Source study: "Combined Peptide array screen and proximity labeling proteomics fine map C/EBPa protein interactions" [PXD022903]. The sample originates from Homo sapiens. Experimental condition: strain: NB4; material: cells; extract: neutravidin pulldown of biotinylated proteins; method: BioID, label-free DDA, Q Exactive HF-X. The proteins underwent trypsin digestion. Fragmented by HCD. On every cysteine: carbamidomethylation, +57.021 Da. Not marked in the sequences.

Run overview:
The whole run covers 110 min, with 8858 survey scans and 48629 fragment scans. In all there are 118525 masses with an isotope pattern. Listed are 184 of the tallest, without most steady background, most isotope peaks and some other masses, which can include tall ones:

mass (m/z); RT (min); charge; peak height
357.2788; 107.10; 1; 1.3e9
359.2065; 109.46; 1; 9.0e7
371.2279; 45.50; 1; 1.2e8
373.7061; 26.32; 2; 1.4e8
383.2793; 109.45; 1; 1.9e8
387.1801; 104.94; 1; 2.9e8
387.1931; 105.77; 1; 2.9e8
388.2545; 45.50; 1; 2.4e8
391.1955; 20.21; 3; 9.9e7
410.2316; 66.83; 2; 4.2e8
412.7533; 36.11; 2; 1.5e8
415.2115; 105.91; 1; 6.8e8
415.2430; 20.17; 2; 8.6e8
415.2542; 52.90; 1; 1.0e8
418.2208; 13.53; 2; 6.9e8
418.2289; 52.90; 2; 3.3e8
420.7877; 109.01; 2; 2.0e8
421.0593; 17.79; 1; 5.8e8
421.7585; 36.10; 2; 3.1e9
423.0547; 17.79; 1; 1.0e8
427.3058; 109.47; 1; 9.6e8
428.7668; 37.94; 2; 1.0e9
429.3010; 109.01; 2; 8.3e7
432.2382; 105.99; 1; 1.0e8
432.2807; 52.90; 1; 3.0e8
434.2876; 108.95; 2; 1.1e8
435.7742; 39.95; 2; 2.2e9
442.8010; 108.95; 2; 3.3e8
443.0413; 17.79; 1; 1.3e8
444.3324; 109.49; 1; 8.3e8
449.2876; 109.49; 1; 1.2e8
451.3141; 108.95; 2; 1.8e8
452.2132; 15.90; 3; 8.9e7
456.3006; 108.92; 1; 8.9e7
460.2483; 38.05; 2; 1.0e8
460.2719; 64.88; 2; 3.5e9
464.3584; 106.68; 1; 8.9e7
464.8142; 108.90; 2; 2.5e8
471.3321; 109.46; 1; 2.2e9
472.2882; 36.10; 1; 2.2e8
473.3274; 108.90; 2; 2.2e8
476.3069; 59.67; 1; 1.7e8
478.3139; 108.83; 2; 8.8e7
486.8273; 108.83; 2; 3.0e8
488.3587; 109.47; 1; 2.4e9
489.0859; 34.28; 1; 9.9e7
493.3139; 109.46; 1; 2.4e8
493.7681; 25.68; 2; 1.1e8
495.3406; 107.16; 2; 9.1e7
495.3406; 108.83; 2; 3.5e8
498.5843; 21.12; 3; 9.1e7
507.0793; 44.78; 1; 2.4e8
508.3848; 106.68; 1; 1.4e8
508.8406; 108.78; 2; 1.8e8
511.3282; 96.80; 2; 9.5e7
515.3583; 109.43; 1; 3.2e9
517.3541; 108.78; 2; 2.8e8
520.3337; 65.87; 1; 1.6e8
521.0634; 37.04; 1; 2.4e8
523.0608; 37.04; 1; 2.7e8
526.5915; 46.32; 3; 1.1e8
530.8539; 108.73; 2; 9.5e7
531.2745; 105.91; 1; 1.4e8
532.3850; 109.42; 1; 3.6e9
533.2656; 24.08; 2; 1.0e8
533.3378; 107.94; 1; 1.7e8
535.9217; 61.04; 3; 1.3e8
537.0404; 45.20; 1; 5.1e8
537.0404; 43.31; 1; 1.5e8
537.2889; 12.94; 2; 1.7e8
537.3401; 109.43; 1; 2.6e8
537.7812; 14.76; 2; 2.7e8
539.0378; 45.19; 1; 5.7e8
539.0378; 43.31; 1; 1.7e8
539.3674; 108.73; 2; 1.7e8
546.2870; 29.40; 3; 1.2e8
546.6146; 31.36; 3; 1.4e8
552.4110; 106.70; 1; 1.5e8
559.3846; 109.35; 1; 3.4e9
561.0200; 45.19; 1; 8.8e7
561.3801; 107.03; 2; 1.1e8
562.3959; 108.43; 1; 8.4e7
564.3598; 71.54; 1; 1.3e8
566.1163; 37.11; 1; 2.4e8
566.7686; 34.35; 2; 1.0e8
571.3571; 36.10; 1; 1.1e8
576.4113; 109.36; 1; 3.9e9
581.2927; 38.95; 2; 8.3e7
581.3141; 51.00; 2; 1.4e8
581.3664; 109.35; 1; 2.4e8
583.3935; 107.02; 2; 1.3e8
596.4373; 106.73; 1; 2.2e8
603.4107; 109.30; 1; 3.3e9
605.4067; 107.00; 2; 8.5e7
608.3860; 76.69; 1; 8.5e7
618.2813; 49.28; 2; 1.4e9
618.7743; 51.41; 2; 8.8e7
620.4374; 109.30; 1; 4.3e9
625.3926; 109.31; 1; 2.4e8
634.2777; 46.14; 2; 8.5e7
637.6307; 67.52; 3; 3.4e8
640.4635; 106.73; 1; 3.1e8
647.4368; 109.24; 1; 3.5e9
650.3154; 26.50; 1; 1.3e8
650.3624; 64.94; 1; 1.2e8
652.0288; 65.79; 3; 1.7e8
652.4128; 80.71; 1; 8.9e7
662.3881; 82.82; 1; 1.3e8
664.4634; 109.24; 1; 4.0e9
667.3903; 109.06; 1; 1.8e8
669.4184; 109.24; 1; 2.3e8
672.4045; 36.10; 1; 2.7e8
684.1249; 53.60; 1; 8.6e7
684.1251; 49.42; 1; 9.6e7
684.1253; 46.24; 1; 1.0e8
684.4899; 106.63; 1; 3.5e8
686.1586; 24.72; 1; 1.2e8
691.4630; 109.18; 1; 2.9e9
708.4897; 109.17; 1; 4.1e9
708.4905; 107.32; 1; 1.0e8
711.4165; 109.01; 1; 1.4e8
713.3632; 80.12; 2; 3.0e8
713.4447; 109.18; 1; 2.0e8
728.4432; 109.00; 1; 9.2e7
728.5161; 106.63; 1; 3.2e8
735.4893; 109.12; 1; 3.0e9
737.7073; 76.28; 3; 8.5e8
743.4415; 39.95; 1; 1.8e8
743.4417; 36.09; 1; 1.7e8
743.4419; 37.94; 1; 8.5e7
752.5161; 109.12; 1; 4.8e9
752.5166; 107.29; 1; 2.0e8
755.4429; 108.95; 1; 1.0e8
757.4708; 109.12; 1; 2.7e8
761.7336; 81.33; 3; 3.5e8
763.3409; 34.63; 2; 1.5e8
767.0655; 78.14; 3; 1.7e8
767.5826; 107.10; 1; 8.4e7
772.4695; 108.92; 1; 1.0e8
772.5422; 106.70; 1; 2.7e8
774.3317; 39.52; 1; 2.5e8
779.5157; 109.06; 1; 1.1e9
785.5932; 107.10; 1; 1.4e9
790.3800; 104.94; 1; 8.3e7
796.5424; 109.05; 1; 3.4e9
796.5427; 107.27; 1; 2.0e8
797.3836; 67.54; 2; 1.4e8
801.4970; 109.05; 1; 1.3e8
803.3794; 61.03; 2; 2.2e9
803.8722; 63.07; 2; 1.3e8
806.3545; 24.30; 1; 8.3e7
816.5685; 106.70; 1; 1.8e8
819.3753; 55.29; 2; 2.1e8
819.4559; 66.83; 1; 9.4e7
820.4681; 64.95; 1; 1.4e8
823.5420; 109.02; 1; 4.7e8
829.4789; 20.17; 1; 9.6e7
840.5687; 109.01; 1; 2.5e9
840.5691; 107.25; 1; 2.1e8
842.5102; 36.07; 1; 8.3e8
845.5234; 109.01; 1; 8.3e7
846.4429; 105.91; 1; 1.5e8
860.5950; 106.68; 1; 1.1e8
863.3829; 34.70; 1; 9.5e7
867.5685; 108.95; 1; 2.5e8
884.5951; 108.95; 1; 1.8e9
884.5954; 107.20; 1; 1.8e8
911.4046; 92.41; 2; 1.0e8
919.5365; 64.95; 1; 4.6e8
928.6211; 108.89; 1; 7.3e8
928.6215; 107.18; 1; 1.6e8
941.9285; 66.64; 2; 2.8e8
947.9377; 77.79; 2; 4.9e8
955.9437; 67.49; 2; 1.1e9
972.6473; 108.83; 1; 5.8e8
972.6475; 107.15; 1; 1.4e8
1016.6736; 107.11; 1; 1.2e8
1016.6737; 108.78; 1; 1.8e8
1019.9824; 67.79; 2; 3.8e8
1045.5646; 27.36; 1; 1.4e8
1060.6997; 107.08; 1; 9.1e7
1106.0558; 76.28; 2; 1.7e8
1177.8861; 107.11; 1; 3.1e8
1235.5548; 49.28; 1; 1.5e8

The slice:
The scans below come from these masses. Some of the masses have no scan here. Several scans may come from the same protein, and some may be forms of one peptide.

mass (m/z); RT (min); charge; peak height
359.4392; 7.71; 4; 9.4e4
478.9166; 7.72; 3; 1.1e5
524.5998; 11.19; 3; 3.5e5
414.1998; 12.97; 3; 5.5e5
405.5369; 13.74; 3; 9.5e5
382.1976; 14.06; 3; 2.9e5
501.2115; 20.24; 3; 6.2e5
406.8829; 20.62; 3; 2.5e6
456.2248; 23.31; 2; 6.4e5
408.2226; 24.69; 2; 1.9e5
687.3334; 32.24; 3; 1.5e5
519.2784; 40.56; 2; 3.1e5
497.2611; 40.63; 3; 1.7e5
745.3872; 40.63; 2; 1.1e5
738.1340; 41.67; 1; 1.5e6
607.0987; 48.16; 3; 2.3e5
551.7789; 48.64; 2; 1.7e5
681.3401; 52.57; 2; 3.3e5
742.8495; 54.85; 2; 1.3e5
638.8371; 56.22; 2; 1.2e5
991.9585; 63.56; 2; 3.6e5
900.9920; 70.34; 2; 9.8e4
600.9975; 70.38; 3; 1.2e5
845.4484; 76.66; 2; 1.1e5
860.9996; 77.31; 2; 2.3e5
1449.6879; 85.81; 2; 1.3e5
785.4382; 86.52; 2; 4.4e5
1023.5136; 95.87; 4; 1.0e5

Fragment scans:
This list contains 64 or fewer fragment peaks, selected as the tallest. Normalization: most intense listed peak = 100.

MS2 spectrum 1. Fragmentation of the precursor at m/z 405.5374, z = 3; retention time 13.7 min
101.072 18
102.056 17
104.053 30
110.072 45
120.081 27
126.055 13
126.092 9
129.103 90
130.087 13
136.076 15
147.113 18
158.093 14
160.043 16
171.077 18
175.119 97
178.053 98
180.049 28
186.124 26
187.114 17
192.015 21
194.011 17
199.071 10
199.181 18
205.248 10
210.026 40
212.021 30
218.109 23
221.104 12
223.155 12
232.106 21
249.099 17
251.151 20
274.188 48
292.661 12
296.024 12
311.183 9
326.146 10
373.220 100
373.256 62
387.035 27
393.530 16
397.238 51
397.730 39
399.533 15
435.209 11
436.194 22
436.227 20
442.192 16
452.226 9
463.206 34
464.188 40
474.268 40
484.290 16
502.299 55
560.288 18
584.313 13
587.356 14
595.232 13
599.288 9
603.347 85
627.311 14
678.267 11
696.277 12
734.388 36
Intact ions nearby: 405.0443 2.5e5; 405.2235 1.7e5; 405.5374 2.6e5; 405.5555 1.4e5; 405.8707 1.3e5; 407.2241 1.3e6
Rank 1: QSQHMTEVVR (high)
Source protein: Cellular tumor antigen p53 (TP53, P04637)
Ion assignments: 101.072 = a(1), 102.056 = imm E, 104.053 = imm M, 110.072 = imm H, 158.093 = y(1)-NH3, 175.119 = y(1), 199.071 = b(2)-NH3, 232.106 = b(4)-H2O^2, 274.188 = y(2), 326.146 = b(3)-H2O, 373.256 = y(3), 399.533 = precursor-H2O^3, 436.227 = y(7)^2, 463.206 = b(4)-H2O, 464.188 = b(4)-NH3, 484.290 = y(4)-H2O, 502.299 = y(4), 595.232 = b(5)-NH3, 603.347 = y(5), 696.277 = b(6)-NH3, 734.388 = y(6)

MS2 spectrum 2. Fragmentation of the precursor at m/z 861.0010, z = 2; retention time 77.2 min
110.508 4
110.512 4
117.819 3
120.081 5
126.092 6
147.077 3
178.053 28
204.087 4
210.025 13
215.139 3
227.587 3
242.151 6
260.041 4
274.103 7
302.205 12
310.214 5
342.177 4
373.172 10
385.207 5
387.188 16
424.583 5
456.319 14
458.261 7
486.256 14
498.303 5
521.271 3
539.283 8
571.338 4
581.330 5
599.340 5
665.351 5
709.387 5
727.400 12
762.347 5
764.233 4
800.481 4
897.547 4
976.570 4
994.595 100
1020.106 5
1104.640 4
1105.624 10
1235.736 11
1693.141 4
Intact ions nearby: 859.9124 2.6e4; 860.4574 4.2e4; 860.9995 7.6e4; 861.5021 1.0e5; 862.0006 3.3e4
Rank 1: LTGDVLQPPGTSVPIVK (high)
Source protein: Sex comb on midleg-like protein 2 (SCML2, Q9UQR0)
Ion assignments: 215.139 = b(2), 242.151 = internal LQ, 274.103 = internal TGD, 310.214 = internal VPI, 373.172 = internal TGDV, 385.207 = internal GDVL, 387.188 = b(4), 456.319 = y(4), 458.261 = a(5), 486.256 = b(5), 539.283 = internal PPGTSV, 581.330 = b(6)-H2O, 599.340 = b(6), 709.387 = b(7)-H2O, 727.400 = b(7), 800.481 = y(8), 897.547 = y(9), 994.595 = y(10), 1104.640 = y(11)-H2O, 1105.624 = y(11)-NH3, 1235.736 = y(12)

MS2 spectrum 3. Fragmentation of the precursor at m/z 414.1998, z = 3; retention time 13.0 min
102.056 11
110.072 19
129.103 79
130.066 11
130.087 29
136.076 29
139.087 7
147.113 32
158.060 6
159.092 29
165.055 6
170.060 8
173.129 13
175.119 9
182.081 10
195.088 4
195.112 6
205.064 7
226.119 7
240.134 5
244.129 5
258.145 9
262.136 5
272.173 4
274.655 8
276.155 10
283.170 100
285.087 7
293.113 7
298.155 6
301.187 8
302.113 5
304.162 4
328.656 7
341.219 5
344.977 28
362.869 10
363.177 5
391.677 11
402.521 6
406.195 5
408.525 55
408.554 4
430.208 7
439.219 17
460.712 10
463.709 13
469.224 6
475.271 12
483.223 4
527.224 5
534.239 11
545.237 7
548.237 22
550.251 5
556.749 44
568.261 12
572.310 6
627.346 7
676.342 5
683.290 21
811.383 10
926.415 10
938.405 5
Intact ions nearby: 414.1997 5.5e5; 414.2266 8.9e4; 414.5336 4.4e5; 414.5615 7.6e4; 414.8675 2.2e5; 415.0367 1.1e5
Rank 1: KWDKDEYEK (high)
Source protein: Zinc finger matrin-type protein 2 (ZMAT2, Q96NC0)
Ion assignments: 102.056 = imm E, 129.103 = y(1)-H2O, 130.066 = y(2)-NH3^2, 130.087 = y(1)-NH3, 136.076 = imm Y, 147.113 = y(1), 159.092 = imm W, 244.129 = internal DK, 258.145 = y(2)-H2O, 276.155 = y(2), 293.113 = internal EY, 298.155 = b(2)-NH3, 302.113 = internal WD, 328.656 = b(5)-NH3^2, 406.195 = y(6)^2, 408.525 = precursor-NH3^3, 430.208 = b(3), 439.219 = y(3), 463.709 = y(7)^2, 483.223 = b(7)^2, 545.237 = internal WDKD, 548.237 = y(8)-NH3^2, 550.251 = y(4)-H2O, 556.749 = y(8)^2, 568.261 = y(4), 683.290 = y(5), 811.383 = y(6), 926.415 = y(7)

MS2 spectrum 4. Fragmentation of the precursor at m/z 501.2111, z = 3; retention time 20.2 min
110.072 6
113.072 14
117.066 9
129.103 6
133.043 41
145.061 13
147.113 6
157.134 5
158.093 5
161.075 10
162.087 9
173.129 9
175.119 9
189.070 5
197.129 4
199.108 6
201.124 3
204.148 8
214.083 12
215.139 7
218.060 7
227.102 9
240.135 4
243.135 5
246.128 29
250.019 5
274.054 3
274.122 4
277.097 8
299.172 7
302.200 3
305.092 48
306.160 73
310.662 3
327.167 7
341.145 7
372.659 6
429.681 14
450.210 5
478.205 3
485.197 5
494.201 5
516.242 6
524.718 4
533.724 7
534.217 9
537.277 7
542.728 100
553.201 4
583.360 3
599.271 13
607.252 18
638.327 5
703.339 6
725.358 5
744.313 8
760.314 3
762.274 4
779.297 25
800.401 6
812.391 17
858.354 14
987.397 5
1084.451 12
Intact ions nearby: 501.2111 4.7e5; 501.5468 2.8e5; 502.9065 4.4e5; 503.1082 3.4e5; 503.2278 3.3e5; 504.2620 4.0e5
Rank 1: SGCIPENHGEDMR (high)
Source protein: Pseudouridylate synthase 1 homolog (PUS1, Q9Y606)
Ion assignments: 110.072 = imm H, 117.066 = a(2), 133.043 = imm C(cam), 145.061 = b(2), 158.093 = y(1)-NH3, 175.119 = y(1), 199.108 = internal PE-CO, 218.060 = internal GC, 227.102 = internal PE, 246.128 = internal CI-CO, 274.122 = internal CI, 277.097 = a(3), 305.092 = b(3), 306.160 = y(2), 341.145 = internal PEN, 372.659 = y(6)^2, 429.681 = y(7)^2, 478.205 = internal PENH, 485.197 = y(8)-H2O^2, 494.201 = y(8)^2, 533.724 = y(9)-H2O^2, 534.217 = y(9)-NH3^2, 542.728 = y(9)^2, 599.271 = y(10)^2, 607.252 = y(5), 744.313 = y(6), 858.354 = y(7), 987.397 = y(8), 1084.451 = y(9)

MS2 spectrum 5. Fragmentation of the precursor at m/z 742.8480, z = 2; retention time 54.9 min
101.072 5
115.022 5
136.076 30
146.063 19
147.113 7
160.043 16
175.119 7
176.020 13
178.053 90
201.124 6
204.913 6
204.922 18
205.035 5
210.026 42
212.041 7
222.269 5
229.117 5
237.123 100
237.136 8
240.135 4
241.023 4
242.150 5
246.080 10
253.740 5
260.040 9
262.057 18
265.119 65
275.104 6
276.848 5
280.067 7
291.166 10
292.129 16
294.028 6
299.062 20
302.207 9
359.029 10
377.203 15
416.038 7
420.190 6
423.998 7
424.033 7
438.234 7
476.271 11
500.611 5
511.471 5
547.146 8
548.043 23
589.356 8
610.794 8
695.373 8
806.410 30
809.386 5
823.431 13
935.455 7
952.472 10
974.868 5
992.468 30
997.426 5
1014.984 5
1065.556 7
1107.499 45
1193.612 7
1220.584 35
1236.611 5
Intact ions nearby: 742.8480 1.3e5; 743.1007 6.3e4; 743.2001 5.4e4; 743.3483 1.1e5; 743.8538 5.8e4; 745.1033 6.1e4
Rank 1: TYLDGEGCIVTEK (fairly high)
Source protein: DNA polymerase delta subunit 3 (POLD3, Q15054)
Ion assignments: 136.076 = imm Y, 147.113 = y(1), 201.124 = internal VT, 229.117 = internal LD, 237.123 = a(2), 265.119 = b(2), 377.203 = y(3), 476.271 = y(4), 589.356 = y(5), 610.794 = y(11)^2, 806.410 = y(7), 935.455 = y(8), 992.468 = y(9), 1107.499 = y(10), 1220.584 = y(11)
Likely also present: YQQLEGAGTVFGSK (2+, m/z 742.87): 291.166 = y(3), 292.129 = b(2), 420.190 = b(3), 438.234 = y(4), 695.373 = y(7), 823.431 = y(9), 952.472 = y(10), 1065.556 = y(11), 1193.612 = y(12)

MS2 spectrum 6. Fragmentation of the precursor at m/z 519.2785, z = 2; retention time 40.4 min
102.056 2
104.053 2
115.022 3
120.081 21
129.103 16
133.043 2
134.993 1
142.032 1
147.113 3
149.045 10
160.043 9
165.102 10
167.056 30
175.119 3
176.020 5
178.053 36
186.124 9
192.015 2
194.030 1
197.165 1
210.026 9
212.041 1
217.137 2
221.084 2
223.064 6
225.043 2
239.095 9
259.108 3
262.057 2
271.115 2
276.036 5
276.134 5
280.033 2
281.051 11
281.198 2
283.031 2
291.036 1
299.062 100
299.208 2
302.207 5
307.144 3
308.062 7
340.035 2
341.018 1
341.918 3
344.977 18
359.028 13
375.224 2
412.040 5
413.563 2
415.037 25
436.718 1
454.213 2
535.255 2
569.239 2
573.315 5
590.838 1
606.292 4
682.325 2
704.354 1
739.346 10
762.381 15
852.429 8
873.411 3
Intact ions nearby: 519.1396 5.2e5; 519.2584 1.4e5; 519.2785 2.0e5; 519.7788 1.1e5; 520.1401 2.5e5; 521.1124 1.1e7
Rank 1: GKIGLDFCK (fairly high)
Source protein: ATP-dependent RNA helicase DDX3X (DDX3X, O00571) (or a close relative)
Ion assignments: 120.081 = imm F, 129.103 = y(1)-H2O, 133.043 = imm C(cam), 147.113 = y(1), 186.124 = b(2), 281.198 = b(3)-H2O, 299.208 = b(3), 307.144 = y(2), 454.213 = y(3), 569.239 = y(4), 682.325 = y(5), 739.346 = y(6), 852.429 = y(7)
Likely also present: FQGVACLDK (2+, m/z 519.26): 276.134 = b(2), 375.224 = y(3), 535.255 = y(4), 606.292 = y(5), 762.381 = y(7)

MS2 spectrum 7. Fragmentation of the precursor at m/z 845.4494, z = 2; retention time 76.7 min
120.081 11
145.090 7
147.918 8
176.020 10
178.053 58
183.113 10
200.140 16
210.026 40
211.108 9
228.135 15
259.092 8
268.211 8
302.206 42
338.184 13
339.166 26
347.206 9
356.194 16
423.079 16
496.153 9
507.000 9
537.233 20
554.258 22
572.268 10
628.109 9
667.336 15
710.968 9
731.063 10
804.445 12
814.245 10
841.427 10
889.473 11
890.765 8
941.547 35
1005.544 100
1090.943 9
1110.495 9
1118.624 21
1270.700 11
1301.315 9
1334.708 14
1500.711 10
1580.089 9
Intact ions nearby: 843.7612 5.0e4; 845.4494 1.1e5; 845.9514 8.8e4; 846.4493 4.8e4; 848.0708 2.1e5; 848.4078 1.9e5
Rank 1: QVQSEIPGSPIFLM(ox)K (fairly high)
Source protein: Acetyl-CoA carboxylase 2 (ACACB, O00763)
Ion assignments: 120.081 = imm F, 200.140 = a(2), 211.108 = b(2)-NH3, 228.135 = b(2), 338.184 = b(3)-H2O, 339.166 = b(3)-NH3, 356.194 = b(3), 554.258 = b(5)-H2O, 572.268 = b(5), 667.336 = b(6)-H2O, 941.547 = y(9)-CH4SO, 1005.544 = y(9), 1118.624 = y(10), 1270.700 = y(12)-CH4SO, 1334.708 = y(12)

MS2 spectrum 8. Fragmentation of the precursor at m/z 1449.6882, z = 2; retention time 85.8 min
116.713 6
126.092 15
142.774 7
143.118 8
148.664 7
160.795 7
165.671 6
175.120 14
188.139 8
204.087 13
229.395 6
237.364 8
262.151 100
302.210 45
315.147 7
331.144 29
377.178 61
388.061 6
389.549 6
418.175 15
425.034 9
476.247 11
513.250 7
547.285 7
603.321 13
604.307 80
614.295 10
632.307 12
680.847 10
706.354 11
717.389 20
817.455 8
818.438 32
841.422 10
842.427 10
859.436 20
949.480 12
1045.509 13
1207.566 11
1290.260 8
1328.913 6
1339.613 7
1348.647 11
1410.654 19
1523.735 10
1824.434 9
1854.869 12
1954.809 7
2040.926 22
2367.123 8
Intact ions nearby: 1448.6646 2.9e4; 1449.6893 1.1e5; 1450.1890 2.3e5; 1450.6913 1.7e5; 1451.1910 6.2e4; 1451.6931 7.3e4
Rank 1: unknown

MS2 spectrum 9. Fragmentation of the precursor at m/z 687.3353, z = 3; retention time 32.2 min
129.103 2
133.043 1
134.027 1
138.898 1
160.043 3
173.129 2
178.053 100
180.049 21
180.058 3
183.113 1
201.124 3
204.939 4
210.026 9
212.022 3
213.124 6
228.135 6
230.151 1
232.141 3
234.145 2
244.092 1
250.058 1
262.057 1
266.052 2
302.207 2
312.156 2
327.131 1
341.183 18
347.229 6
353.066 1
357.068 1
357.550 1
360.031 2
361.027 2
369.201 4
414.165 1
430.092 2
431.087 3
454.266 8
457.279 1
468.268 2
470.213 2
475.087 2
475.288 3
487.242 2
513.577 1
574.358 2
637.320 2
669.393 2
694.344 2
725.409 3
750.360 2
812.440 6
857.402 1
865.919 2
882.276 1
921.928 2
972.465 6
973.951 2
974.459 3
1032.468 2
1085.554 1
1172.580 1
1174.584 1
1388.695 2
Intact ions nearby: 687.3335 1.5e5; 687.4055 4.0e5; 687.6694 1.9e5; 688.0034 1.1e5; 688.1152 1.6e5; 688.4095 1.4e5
Rank 1: LSENTQNTSLCSGTVVHGR (high)
Source protein: Sentrin-specific protease 6 (SENP6, Q9GZR1)
Ion assignments: 133.043 = imm C(cam), 173.129 = a(2), 183.113 = b(2)-H2O, 201.124 = b(2), 232.141 = y(2), 312.156 = b(3)-H2O, 369.201 = y(3), 468.268 = y(4), 637.320 = y(12)^2, 694.344 = y(13)^2, 725.409 = y(7), 812.440 = y(8), 857.402 = y(16)-NH3^2, 865.919 = y(16)^2, 921.928 = y(17)-NH3^2, 972.465 = y(9), 973.951 = y(18)^2, 974.459 = y(18)^2+i, 1085.554 = y(10), 1172.580 = y(11)

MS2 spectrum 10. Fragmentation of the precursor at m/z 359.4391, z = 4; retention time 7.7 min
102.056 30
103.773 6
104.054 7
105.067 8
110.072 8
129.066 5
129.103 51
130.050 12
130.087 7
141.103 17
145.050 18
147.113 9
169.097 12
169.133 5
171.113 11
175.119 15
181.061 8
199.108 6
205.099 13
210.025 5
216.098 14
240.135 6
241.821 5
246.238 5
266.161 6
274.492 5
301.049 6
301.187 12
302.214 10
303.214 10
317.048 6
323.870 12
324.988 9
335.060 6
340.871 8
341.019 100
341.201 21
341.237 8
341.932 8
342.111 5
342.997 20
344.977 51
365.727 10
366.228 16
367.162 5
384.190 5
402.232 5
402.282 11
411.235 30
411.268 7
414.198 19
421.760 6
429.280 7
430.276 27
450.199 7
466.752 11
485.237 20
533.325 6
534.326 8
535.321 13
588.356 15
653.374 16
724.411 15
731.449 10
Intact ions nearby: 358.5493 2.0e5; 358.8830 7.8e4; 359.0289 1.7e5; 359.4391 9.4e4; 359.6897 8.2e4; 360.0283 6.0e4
Rank 1: TPSQAEPASHKGPK (high)
Source protein: Acetyl-CoA carboxylase 2 (ACACB, O00763)
Ion assignments: 102.056 = imm E, 110.072 = imm H, 129.103 = y(1)-H2O, 130.087 = y(1)-NH3, 147.113 = y(1), 171.113 = a(2), 199.108 = b(2), 274.492 = y(8)^3, 301.187 = y(3), 384.190 = internal PSQA, 402.232 = y(8)-H2O^2, 411.235 = y(8)^2, 414.198 = b(4), 429.280 = y(4), 466.752 = y(9)-H2O^2, 485.237 = b(5), 653.374 = y(6), 724.411 = y(7)

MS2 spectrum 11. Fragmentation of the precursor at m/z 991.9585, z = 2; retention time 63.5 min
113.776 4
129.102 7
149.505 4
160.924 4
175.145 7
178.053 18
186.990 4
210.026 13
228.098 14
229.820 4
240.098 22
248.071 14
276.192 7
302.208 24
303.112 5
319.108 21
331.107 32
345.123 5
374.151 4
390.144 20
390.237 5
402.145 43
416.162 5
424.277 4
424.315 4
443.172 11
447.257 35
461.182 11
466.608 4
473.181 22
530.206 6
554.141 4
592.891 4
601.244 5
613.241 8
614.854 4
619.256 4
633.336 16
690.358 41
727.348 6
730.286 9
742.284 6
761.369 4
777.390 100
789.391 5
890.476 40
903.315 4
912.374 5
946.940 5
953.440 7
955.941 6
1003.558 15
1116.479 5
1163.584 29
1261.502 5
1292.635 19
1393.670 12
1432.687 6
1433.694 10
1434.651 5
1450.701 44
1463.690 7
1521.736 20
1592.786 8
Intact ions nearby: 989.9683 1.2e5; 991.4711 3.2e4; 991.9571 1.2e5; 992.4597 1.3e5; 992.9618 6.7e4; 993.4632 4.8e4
Rank 1: not identified

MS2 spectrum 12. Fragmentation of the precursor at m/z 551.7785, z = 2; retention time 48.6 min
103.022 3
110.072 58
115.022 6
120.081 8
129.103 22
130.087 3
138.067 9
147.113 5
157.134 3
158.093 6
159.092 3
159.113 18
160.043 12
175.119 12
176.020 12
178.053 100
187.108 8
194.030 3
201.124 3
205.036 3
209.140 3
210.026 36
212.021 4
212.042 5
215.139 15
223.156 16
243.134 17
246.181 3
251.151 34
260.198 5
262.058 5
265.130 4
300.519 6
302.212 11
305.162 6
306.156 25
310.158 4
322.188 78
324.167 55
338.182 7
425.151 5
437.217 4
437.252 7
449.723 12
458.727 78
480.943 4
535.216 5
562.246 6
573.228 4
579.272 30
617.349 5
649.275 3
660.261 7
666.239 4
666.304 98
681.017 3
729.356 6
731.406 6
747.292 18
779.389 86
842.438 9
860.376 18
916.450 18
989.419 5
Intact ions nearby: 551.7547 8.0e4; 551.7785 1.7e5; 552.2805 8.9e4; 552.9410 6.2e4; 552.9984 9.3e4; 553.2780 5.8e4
Rank 1: SVHLSPCFR (high)
Source protein: Small ribosomal subunit protein uS17 (RPS11, P62280)
Ion assignments: 110.072 = imm H, 120.081 = imm F, 158.093 = y(1)-NH3, 159.113 = a(2), 175.119 = y(1), 187.108 = b(2), 201.124 = internal LS, 223.156 = internal HL-CO, 251.151 = internal HL, 305.162 = y(2)-NH3, 306.156 = b(3)-H2O, 322.188 = y(2), 324.167 = b(3), 338.182 = internal HLS, 437.252 = b(4), 449.723 = y(7)-H2O^2, 458.727 = y(7)^2, 562.246 = y(4)-NH3, 579.272 = y(4), 649.275 = y(5)-NH3, 666.304 = y(5), 779.389 = y(6), 916.450 = y(7)

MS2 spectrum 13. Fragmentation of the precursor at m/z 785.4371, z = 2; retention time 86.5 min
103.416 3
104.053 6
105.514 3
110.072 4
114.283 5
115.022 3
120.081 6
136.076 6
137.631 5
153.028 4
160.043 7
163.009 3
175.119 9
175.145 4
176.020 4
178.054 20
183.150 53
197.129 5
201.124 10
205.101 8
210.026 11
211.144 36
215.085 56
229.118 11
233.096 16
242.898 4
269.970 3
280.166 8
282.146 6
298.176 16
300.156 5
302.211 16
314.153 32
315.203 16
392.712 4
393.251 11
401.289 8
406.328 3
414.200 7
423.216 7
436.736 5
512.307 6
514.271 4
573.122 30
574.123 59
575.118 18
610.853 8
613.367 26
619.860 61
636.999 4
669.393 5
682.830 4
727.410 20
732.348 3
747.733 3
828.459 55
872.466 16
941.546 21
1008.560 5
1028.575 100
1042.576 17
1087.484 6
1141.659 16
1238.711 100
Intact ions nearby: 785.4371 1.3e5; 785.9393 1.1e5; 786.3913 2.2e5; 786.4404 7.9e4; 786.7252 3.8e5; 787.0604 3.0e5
Rank 1: MTVPISITNPDLLR (high)
Source protein: Acetyl-CoA carboxylase 2 (ACACB, O00763)
Ion assignments: 104.053 = imm M, 175.119 = y(1), 183.150 = internal PI-CO, 197.129 = internal VP, 201.124 = internal TV, 205.101 = a(2), 211.144 = internal PI, 215.085 = b(2)-H2O, 229.118 = internal DL, 233.096 = b(2), 280.166 = internal TVP-H2O, 298.176 = internal TVP, 314.153 = b(3)-H2O, 401.289 = y(3), 512.307 = internal PISIT, 610.853 = y(11)-H2O^2, 613.367 = y(5), 619.860 = y(11)^2, 669.393 = y(12)^2, 727.410 = y(6), 828.459 = y(7), 941.546 = y(8), 1028.575 = y(9), 1141.659 = y(10), 1238.711 = y(11)

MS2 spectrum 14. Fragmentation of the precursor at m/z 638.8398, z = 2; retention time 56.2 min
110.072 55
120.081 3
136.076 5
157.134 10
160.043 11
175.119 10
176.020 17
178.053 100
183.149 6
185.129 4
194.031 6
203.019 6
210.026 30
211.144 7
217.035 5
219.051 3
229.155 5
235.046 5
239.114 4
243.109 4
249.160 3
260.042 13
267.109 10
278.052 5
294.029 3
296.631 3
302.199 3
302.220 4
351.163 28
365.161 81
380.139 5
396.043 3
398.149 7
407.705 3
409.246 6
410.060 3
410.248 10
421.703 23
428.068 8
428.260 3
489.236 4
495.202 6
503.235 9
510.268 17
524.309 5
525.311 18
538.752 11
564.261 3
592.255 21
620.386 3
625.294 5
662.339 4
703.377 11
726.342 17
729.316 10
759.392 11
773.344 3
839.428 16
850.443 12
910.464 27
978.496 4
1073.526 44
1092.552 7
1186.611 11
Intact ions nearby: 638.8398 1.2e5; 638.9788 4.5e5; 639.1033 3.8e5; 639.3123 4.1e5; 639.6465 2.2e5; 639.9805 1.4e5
Rank 1: AINQFTQALDR (low)
Source protein: Large ribosomal subunit protein eL8 (RPL7A, P62424), if the peptide is right
Ion assignments: 120.081 = imm F, 157.134 = a(2), 175.119 = y(1), 185.129 = b(2), 703.377 = y(6), 850.443 = y(7), 978.496 = y(8), 1092.552 = y(9)

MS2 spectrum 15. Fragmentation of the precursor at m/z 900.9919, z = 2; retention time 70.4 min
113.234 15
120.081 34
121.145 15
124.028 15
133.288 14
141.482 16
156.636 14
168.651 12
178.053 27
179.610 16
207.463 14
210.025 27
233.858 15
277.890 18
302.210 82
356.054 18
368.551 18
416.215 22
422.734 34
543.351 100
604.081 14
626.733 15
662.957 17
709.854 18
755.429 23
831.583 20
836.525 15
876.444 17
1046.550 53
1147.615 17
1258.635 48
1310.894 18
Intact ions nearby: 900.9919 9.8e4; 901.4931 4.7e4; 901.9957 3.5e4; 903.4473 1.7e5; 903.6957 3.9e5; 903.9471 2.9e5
Rank 1: KSEAPSYIAVPDPSVLK (fairly high)
Source protein: Sex comb on midleg-like protein 2 (SCML2, Q9UQR0)
Ion assignments: 416.215 = b(4), 543.351 = y(5), 755.429 = y(7), 876.444 = b(8), 1046.550 = b(10), 1258.635 = b(12)

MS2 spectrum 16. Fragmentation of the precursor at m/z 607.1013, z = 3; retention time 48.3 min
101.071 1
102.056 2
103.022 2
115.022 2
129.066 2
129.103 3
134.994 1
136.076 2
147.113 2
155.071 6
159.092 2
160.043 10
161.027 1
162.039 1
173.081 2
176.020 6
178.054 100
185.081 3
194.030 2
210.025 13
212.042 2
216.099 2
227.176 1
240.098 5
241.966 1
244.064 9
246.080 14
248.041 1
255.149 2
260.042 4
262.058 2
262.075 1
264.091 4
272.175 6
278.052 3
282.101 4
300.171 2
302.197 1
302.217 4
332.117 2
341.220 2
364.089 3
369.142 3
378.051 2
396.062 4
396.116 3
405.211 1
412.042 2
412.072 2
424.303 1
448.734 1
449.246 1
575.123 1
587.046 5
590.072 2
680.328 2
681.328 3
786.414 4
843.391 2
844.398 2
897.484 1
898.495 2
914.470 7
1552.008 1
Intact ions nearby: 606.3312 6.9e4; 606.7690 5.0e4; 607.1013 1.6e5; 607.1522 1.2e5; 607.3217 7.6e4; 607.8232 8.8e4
Rank 1: no peptide assigned

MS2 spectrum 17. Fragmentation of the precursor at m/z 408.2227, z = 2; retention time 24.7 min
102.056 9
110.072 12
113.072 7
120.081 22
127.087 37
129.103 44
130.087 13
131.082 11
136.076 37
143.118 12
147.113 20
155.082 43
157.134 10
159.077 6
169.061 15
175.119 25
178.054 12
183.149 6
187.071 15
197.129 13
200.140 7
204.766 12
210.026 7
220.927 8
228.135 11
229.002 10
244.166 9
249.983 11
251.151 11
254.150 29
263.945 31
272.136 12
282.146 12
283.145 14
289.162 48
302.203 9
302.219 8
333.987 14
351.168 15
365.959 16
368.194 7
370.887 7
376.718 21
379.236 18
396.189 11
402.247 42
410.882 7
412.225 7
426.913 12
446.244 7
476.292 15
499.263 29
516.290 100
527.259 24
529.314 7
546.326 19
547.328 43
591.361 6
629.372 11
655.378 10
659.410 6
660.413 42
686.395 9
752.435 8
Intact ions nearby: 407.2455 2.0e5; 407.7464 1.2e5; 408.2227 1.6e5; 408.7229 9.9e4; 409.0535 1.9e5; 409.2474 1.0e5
Rank 1: EGININR (high)
Source protein: Chromosome-associated kinesin KIF4A (KIF4A, O95239) (or a close relative)
Ion assignments: 102.056 = a(1), 159.077 = a(2), 169.061 = b(2)-H2O, 175.119 = y(1), 187.071 = b(2), 272.136 = y(2)-NH3, 282.146 = b(3)-H2O, 289.162 = y(2), 396.189 = b(4)-H2O, 402.247 = y(3), 499.263 = y(4)-NH3, 516.290 = y(4), 629.372 = y(5), 686.395 = y(6)

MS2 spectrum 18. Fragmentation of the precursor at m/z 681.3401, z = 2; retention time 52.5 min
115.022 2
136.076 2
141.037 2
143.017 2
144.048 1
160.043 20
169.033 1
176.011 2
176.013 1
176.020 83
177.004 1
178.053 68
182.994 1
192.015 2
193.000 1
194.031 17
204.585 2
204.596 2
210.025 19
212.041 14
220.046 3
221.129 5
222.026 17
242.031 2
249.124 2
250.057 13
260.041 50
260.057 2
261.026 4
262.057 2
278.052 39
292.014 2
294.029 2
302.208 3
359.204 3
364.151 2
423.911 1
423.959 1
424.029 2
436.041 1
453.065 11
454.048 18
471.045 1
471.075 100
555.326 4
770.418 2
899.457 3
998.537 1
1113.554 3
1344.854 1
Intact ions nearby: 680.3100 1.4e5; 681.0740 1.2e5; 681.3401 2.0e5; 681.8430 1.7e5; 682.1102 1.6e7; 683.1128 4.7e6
Rank 1: TFDVETNPVPSR (fairly high)
Source protein: Zinc finger protein 12 (ZNF12, P17014)
Ion assignments: 221.129 = a(2), 249.124 = b(2), 359.204 = y(3), 364.151 = b(3), 555.326 = y(5), 770.418 = y(7), 899.457 = y(8), 998.537 = y(9), 1113.554 = y(10)

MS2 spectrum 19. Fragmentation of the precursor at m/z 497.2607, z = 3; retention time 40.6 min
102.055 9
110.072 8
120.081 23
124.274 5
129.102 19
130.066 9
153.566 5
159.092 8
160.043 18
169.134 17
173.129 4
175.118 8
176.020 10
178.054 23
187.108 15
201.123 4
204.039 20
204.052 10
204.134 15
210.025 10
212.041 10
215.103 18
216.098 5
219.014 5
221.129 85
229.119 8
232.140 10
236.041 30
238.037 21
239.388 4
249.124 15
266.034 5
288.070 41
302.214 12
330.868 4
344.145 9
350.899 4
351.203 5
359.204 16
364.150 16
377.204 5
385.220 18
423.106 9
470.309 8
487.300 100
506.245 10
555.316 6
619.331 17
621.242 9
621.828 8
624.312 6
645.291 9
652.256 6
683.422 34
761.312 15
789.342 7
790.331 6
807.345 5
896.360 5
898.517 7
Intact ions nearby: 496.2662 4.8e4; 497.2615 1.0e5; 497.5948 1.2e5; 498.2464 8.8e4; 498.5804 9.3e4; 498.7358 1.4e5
Against scan 18, this peptide measures about 128.09 Da heavier. The peaks in common include that scan's b(2) and b(3). Moved by the same mass: that scan's y(3) to 487.300 (y(4) here), y(5) to 683.422 (y(6) here), y(7) to 898.517 (y(8) here).
Rank 1: TFDVETNPVPSRK (fairly high)
Source protein: Zinc finger protein 12 (ZNF12, P17014)
Ion assignments: 102.055 = imm E, 120.081 = imm F, 129.102 = y(1)-H2O, 221.129 = a(2), 249.124 = b(2), 344.145 = internal DVE, 364.150 = b(3), 487.300 = y(4), 683.422 = y(6), 789.342 = b(7)-H2O, 790.331 = b(7)-NH3, 898.517 = y(8)

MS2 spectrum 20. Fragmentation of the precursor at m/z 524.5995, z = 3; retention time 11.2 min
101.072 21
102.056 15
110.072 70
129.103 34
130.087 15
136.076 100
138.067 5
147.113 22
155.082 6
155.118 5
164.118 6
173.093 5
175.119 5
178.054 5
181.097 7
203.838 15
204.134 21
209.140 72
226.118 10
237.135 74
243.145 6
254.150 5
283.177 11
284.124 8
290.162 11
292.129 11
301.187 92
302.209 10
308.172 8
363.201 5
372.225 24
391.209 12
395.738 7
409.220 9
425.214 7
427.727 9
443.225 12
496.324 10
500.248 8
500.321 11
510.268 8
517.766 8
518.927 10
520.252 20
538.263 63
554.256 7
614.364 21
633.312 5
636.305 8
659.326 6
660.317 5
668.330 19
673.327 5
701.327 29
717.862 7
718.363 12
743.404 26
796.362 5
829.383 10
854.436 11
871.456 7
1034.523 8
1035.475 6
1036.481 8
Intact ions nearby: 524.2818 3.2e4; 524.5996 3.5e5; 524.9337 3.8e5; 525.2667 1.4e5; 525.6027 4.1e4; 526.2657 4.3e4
Rank 1: HVATEYQENKAPGK (high)
Source protein: Chromosome-associated kinesin KIF4A (KIF4A, O95239)
Ion assignments: 101.072 = imm Q, 102.056 = imm E, 110.072 = imm H, 129.103 = y(1)-H2O, 130.087 = y(1)-NH3, 136.076 = imm Y, 147.113 = y(1), 155.082 = internal PG, 173.093 = internal AT, 204.134 = y(2), 209.140 = a(2), 226.118 = internal APG, 237.135 = b(2), 243.145 = internal NK, 283.177 = y(3)-H2O, 290.162 = b(3)-H2O, 292.129 = internal YQ, 301.187 = y(3), 308.172 = b(3), 363.201 = y(7)-H2O^2, 372.225 = y(4), 391.209 = b(4)-H2O, 409.220 = b(4), 443.225 = internal ENKA, 500.248 = internal QENK, 500.321 = y(5), 510.268 = a(5), 517.766 = y(9)^2, 518.927 = precursor-NH3^3, 520.252 = b(5)-H2O, 538.263 = b(5), 614.364 = y(6), 636.305 = b(11)^2, 659.326 = y(12)-H2O^2, 668.330 = y(12)^2, 673.327 = a(6), 701.327 = b(6), 717.862 = y(13)^2, 743.404 = y(7), 829.383 = b(7), 854.436 = y(8)-NH3, 871.456 = y(8), 1034.523 = y(9)

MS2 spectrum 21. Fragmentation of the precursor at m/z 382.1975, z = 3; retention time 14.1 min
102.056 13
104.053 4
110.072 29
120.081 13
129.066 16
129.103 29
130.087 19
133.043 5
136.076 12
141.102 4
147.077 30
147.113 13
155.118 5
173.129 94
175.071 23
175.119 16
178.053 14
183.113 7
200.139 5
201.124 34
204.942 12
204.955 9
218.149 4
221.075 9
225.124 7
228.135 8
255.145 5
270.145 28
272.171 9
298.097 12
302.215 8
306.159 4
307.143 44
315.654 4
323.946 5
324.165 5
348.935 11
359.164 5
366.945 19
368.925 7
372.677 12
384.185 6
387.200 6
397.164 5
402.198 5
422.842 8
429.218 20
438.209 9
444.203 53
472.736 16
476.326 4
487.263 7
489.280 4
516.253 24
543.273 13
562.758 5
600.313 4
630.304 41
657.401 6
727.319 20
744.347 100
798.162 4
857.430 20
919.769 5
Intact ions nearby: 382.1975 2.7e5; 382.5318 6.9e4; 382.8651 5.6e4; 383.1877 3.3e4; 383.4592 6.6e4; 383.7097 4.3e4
Rank 1: ISSLNSVHCK (high)
Source protein: Acetyl-CoA carboxylase 2 (ACACB, O00763)
Ion assignments: 110.072 = imm H, 129.103 = y(1)-H2O, 130.087 = y(1)-NH3, 133.043 = imm C(cam), 147.077 = internal SS-CO, 147.113 = y(1), 173.129 = a(2), 175.071 = internal SS, 183.113 = b(2)-H2O, 200.139 = internal LN-CO, 201.124 = b(2), 228.135 = internal LN, 270.145 = b(3)-H2O, 298.097 = internal HC, 307.143 = y(2), 315.654 = y(5)^2, 324.165 = internal SVH, 372.677 = y(6)^2, 397.164 = internal VHC, 402.198 = internal SSLN, 429.218 = y(7)^2, 438.209 = internal NSVH, 444.203 = y(3), 472.736 = y(8)^2, 516.253 = y(9)^2, 543.273 = y(4), 630.304 = y(5), 727.319 = y(6)-NH3, 744.347 = y(6), 857.430 = y(7)

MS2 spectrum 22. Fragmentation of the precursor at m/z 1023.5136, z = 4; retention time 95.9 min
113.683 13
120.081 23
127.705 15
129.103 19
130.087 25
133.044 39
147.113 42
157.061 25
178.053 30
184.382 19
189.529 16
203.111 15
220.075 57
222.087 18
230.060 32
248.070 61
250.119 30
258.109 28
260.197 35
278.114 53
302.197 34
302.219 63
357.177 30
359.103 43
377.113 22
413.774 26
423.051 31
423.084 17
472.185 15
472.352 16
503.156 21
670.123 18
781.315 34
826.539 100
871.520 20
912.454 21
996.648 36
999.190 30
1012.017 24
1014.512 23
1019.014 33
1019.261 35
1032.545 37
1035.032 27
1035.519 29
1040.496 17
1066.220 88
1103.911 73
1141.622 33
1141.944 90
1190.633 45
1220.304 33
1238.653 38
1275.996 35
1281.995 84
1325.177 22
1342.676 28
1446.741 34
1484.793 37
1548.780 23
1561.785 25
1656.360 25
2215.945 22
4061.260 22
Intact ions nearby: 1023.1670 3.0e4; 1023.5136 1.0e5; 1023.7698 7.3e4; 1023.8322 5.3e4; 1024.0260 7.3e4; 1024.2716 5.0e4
Rank 1: CSEGSFLLTTFPRPVTVEPMDQ(deam)LDDEEGLPEKLVIK (low); CSEGSFLLTTFPRPVTVEPMDQLDDEEGLPEKLVIK selected as M+1 (very low)
A deamidated peptide is hard to tell from a heavier isotope of the unmodified one.
Source protein: Non-POU domain-containing octamer-binding protein (NONO, Q15233), if the peptide is right
Ion assignments (top candidate): 120.081 = imm F, 129.103 = y(1)-H2O, 130.087 = y(1)-NH3, 133.044 = a(1), 147.113 = y(1), 220.075 = a(2), 230.060 = b(2)-H2O, 248.070 = b(2), 260.197 = y(2), 359.103 = b(3)-H2O, 377.113 = b(3), 413.774 = y(7)^2, 472.352 = y(4), 503.156 = b(5)-H2O, 781.315 = b(7), 826.539 = y(7), 996.648 = y(9), 999.190 = y(26)^3, 1019.014 = precursor-H2O^4, 1019.261 = precursor-NH3^4, 1035.519 = y(18)^2, 1141.944 = y(30)^3, 1281.995 = y(34)^3, 1484.793 = y(13), 1548.780 = y(27)^2

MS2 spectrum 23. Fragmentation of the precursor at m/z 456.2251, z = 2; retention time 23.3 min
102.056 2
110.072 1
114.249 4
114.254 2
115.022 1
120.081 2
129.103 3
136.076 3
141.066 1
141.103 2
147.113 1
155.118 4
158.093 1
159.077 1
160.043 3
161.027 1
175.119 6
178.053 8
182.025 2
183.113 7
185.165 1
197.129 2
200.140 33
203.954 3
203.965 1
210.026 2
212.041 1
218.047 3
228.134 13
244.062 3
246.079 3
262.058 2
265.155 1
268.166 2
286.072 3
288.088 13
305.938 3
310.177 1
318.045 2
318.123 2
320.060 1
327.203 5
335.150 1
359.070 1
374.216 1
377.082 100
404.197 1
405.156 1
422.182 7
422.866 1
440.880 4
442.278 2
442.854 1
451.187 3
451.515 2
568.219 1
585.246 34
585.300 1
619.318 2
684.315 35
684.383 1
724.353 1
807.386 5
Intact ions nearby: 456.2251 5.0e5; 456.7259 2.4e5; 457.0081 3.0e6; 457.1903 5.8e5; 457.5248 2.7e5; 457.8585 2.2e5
Rank 1: NLVYSCR (high)
Source protein: Nuclear receptor subfamily 2 group C member 1 (NR2C1, P13056)
Ion assignments: 136.076 = imm Y, 158.093 = y(1)-NH3, 175.119 = y(1), 200.140 = a(2), 228.134 = b(2), 310.177 = b(3)-NH3, 318.123 = y(2)-NH3, 327.203 = b(3), 335.150 = y(2), 405.156 = y(3)-NH3, 422.182 = y(3), 568.219 = y(4)-NH3, 585.246 = y(4), 684.315 = y(5)

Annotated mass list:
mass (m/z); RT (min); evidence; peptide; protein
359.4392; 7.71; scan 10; TPSQAEPASHKGPK; ACACB
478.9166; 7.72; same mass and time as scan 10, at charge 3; TPSQAEPASHKGPK; ACACB
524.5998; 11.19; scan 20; HVATEYQENKAPGK; KIF4A
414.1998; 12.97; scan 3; KWDKDEYEK; ZMAT2
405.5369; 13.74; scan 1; QSQHMTEVVR; TP53
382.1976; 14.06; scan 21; ISSLNSVHCK; ACACB
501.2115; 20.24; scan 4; SGCIPENHGEDMR; PUS1
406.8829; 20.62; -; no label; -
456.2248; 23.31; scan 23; NLVYSCR; NR2C1
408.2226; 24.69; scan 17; EGININR; KIF4A (or a close relative)
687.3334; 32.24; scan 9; LSENTQNTSLCSGTVVHGR; SENP6
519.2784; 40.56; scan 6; GKIGLDFCK; DDX3X (or a close relative)
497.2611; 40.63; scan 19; TFDVETNPVPSRK; ZNF12
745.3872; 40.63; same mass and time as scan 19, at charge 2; TFDVETNPVPSRK; ZNF12
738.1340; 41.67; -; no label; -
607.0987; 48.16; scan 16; no label; -
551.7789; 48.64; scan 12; SVHLSPCFR; RPS11
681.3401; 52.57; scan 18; TFDVETNPVPSR; ZNF12
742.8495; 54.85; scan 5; TYLDGEGCIVTEK; POLD3
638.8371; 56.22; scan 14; AINQFTQALDR (only a guess); RPL7A, if the peptide is right
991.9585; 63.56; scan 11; no label; -
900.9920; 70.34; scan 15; KSEAPSYIAVPDPSVLK; SCML2
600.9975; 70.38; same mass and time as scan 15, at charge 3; KSEAPSYIAVPDPSVLK; SCML2
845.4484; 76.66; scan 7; QVQSEIPGSPIFLM(ox)K; ACACB
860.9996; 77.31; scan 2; LTGDVLQPPGTSVPIVK; SCML2
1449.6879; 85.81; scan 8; no label; -
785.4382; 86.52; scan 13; MTVPISITNPDLLR; ACACB
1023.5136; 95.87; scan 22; CSEGSFLLTTFPRPVTVEPMDQ(deam)LDDEEGLPEKLVIK (only a guess); NONO, if the peptide is right

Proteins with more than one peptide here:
- Scans 2 and 15: 2 peptides of Sex comb on midleg-like protein 2 (SCML2, Q9UQR0). These scans cover residues 232-248 and 605-621 of its 700 residues.
- Scans 7, 10, 13 and 21: 4 peptides of Acetyl-CoA carboxylase 2 (ACACB, O00763). These scans cover residues 70-83, 479-493, 1335-1348 and 1872-1881 of its 2458 residues.
- Scans 17 and 20: 2 peptides of Chromosome-associated kinesin KIF4A (KIF4A, O95239). These scans cover residues 259-265 and 1195-1208 of its 1232 residues. 1 of the peptides could also come from a close relative.
- Scans 18 and 19: 2 peptides of Zinc finger protein 12 (ZNF12, P17014). These scans cover residues 120-132 of its 697 residues.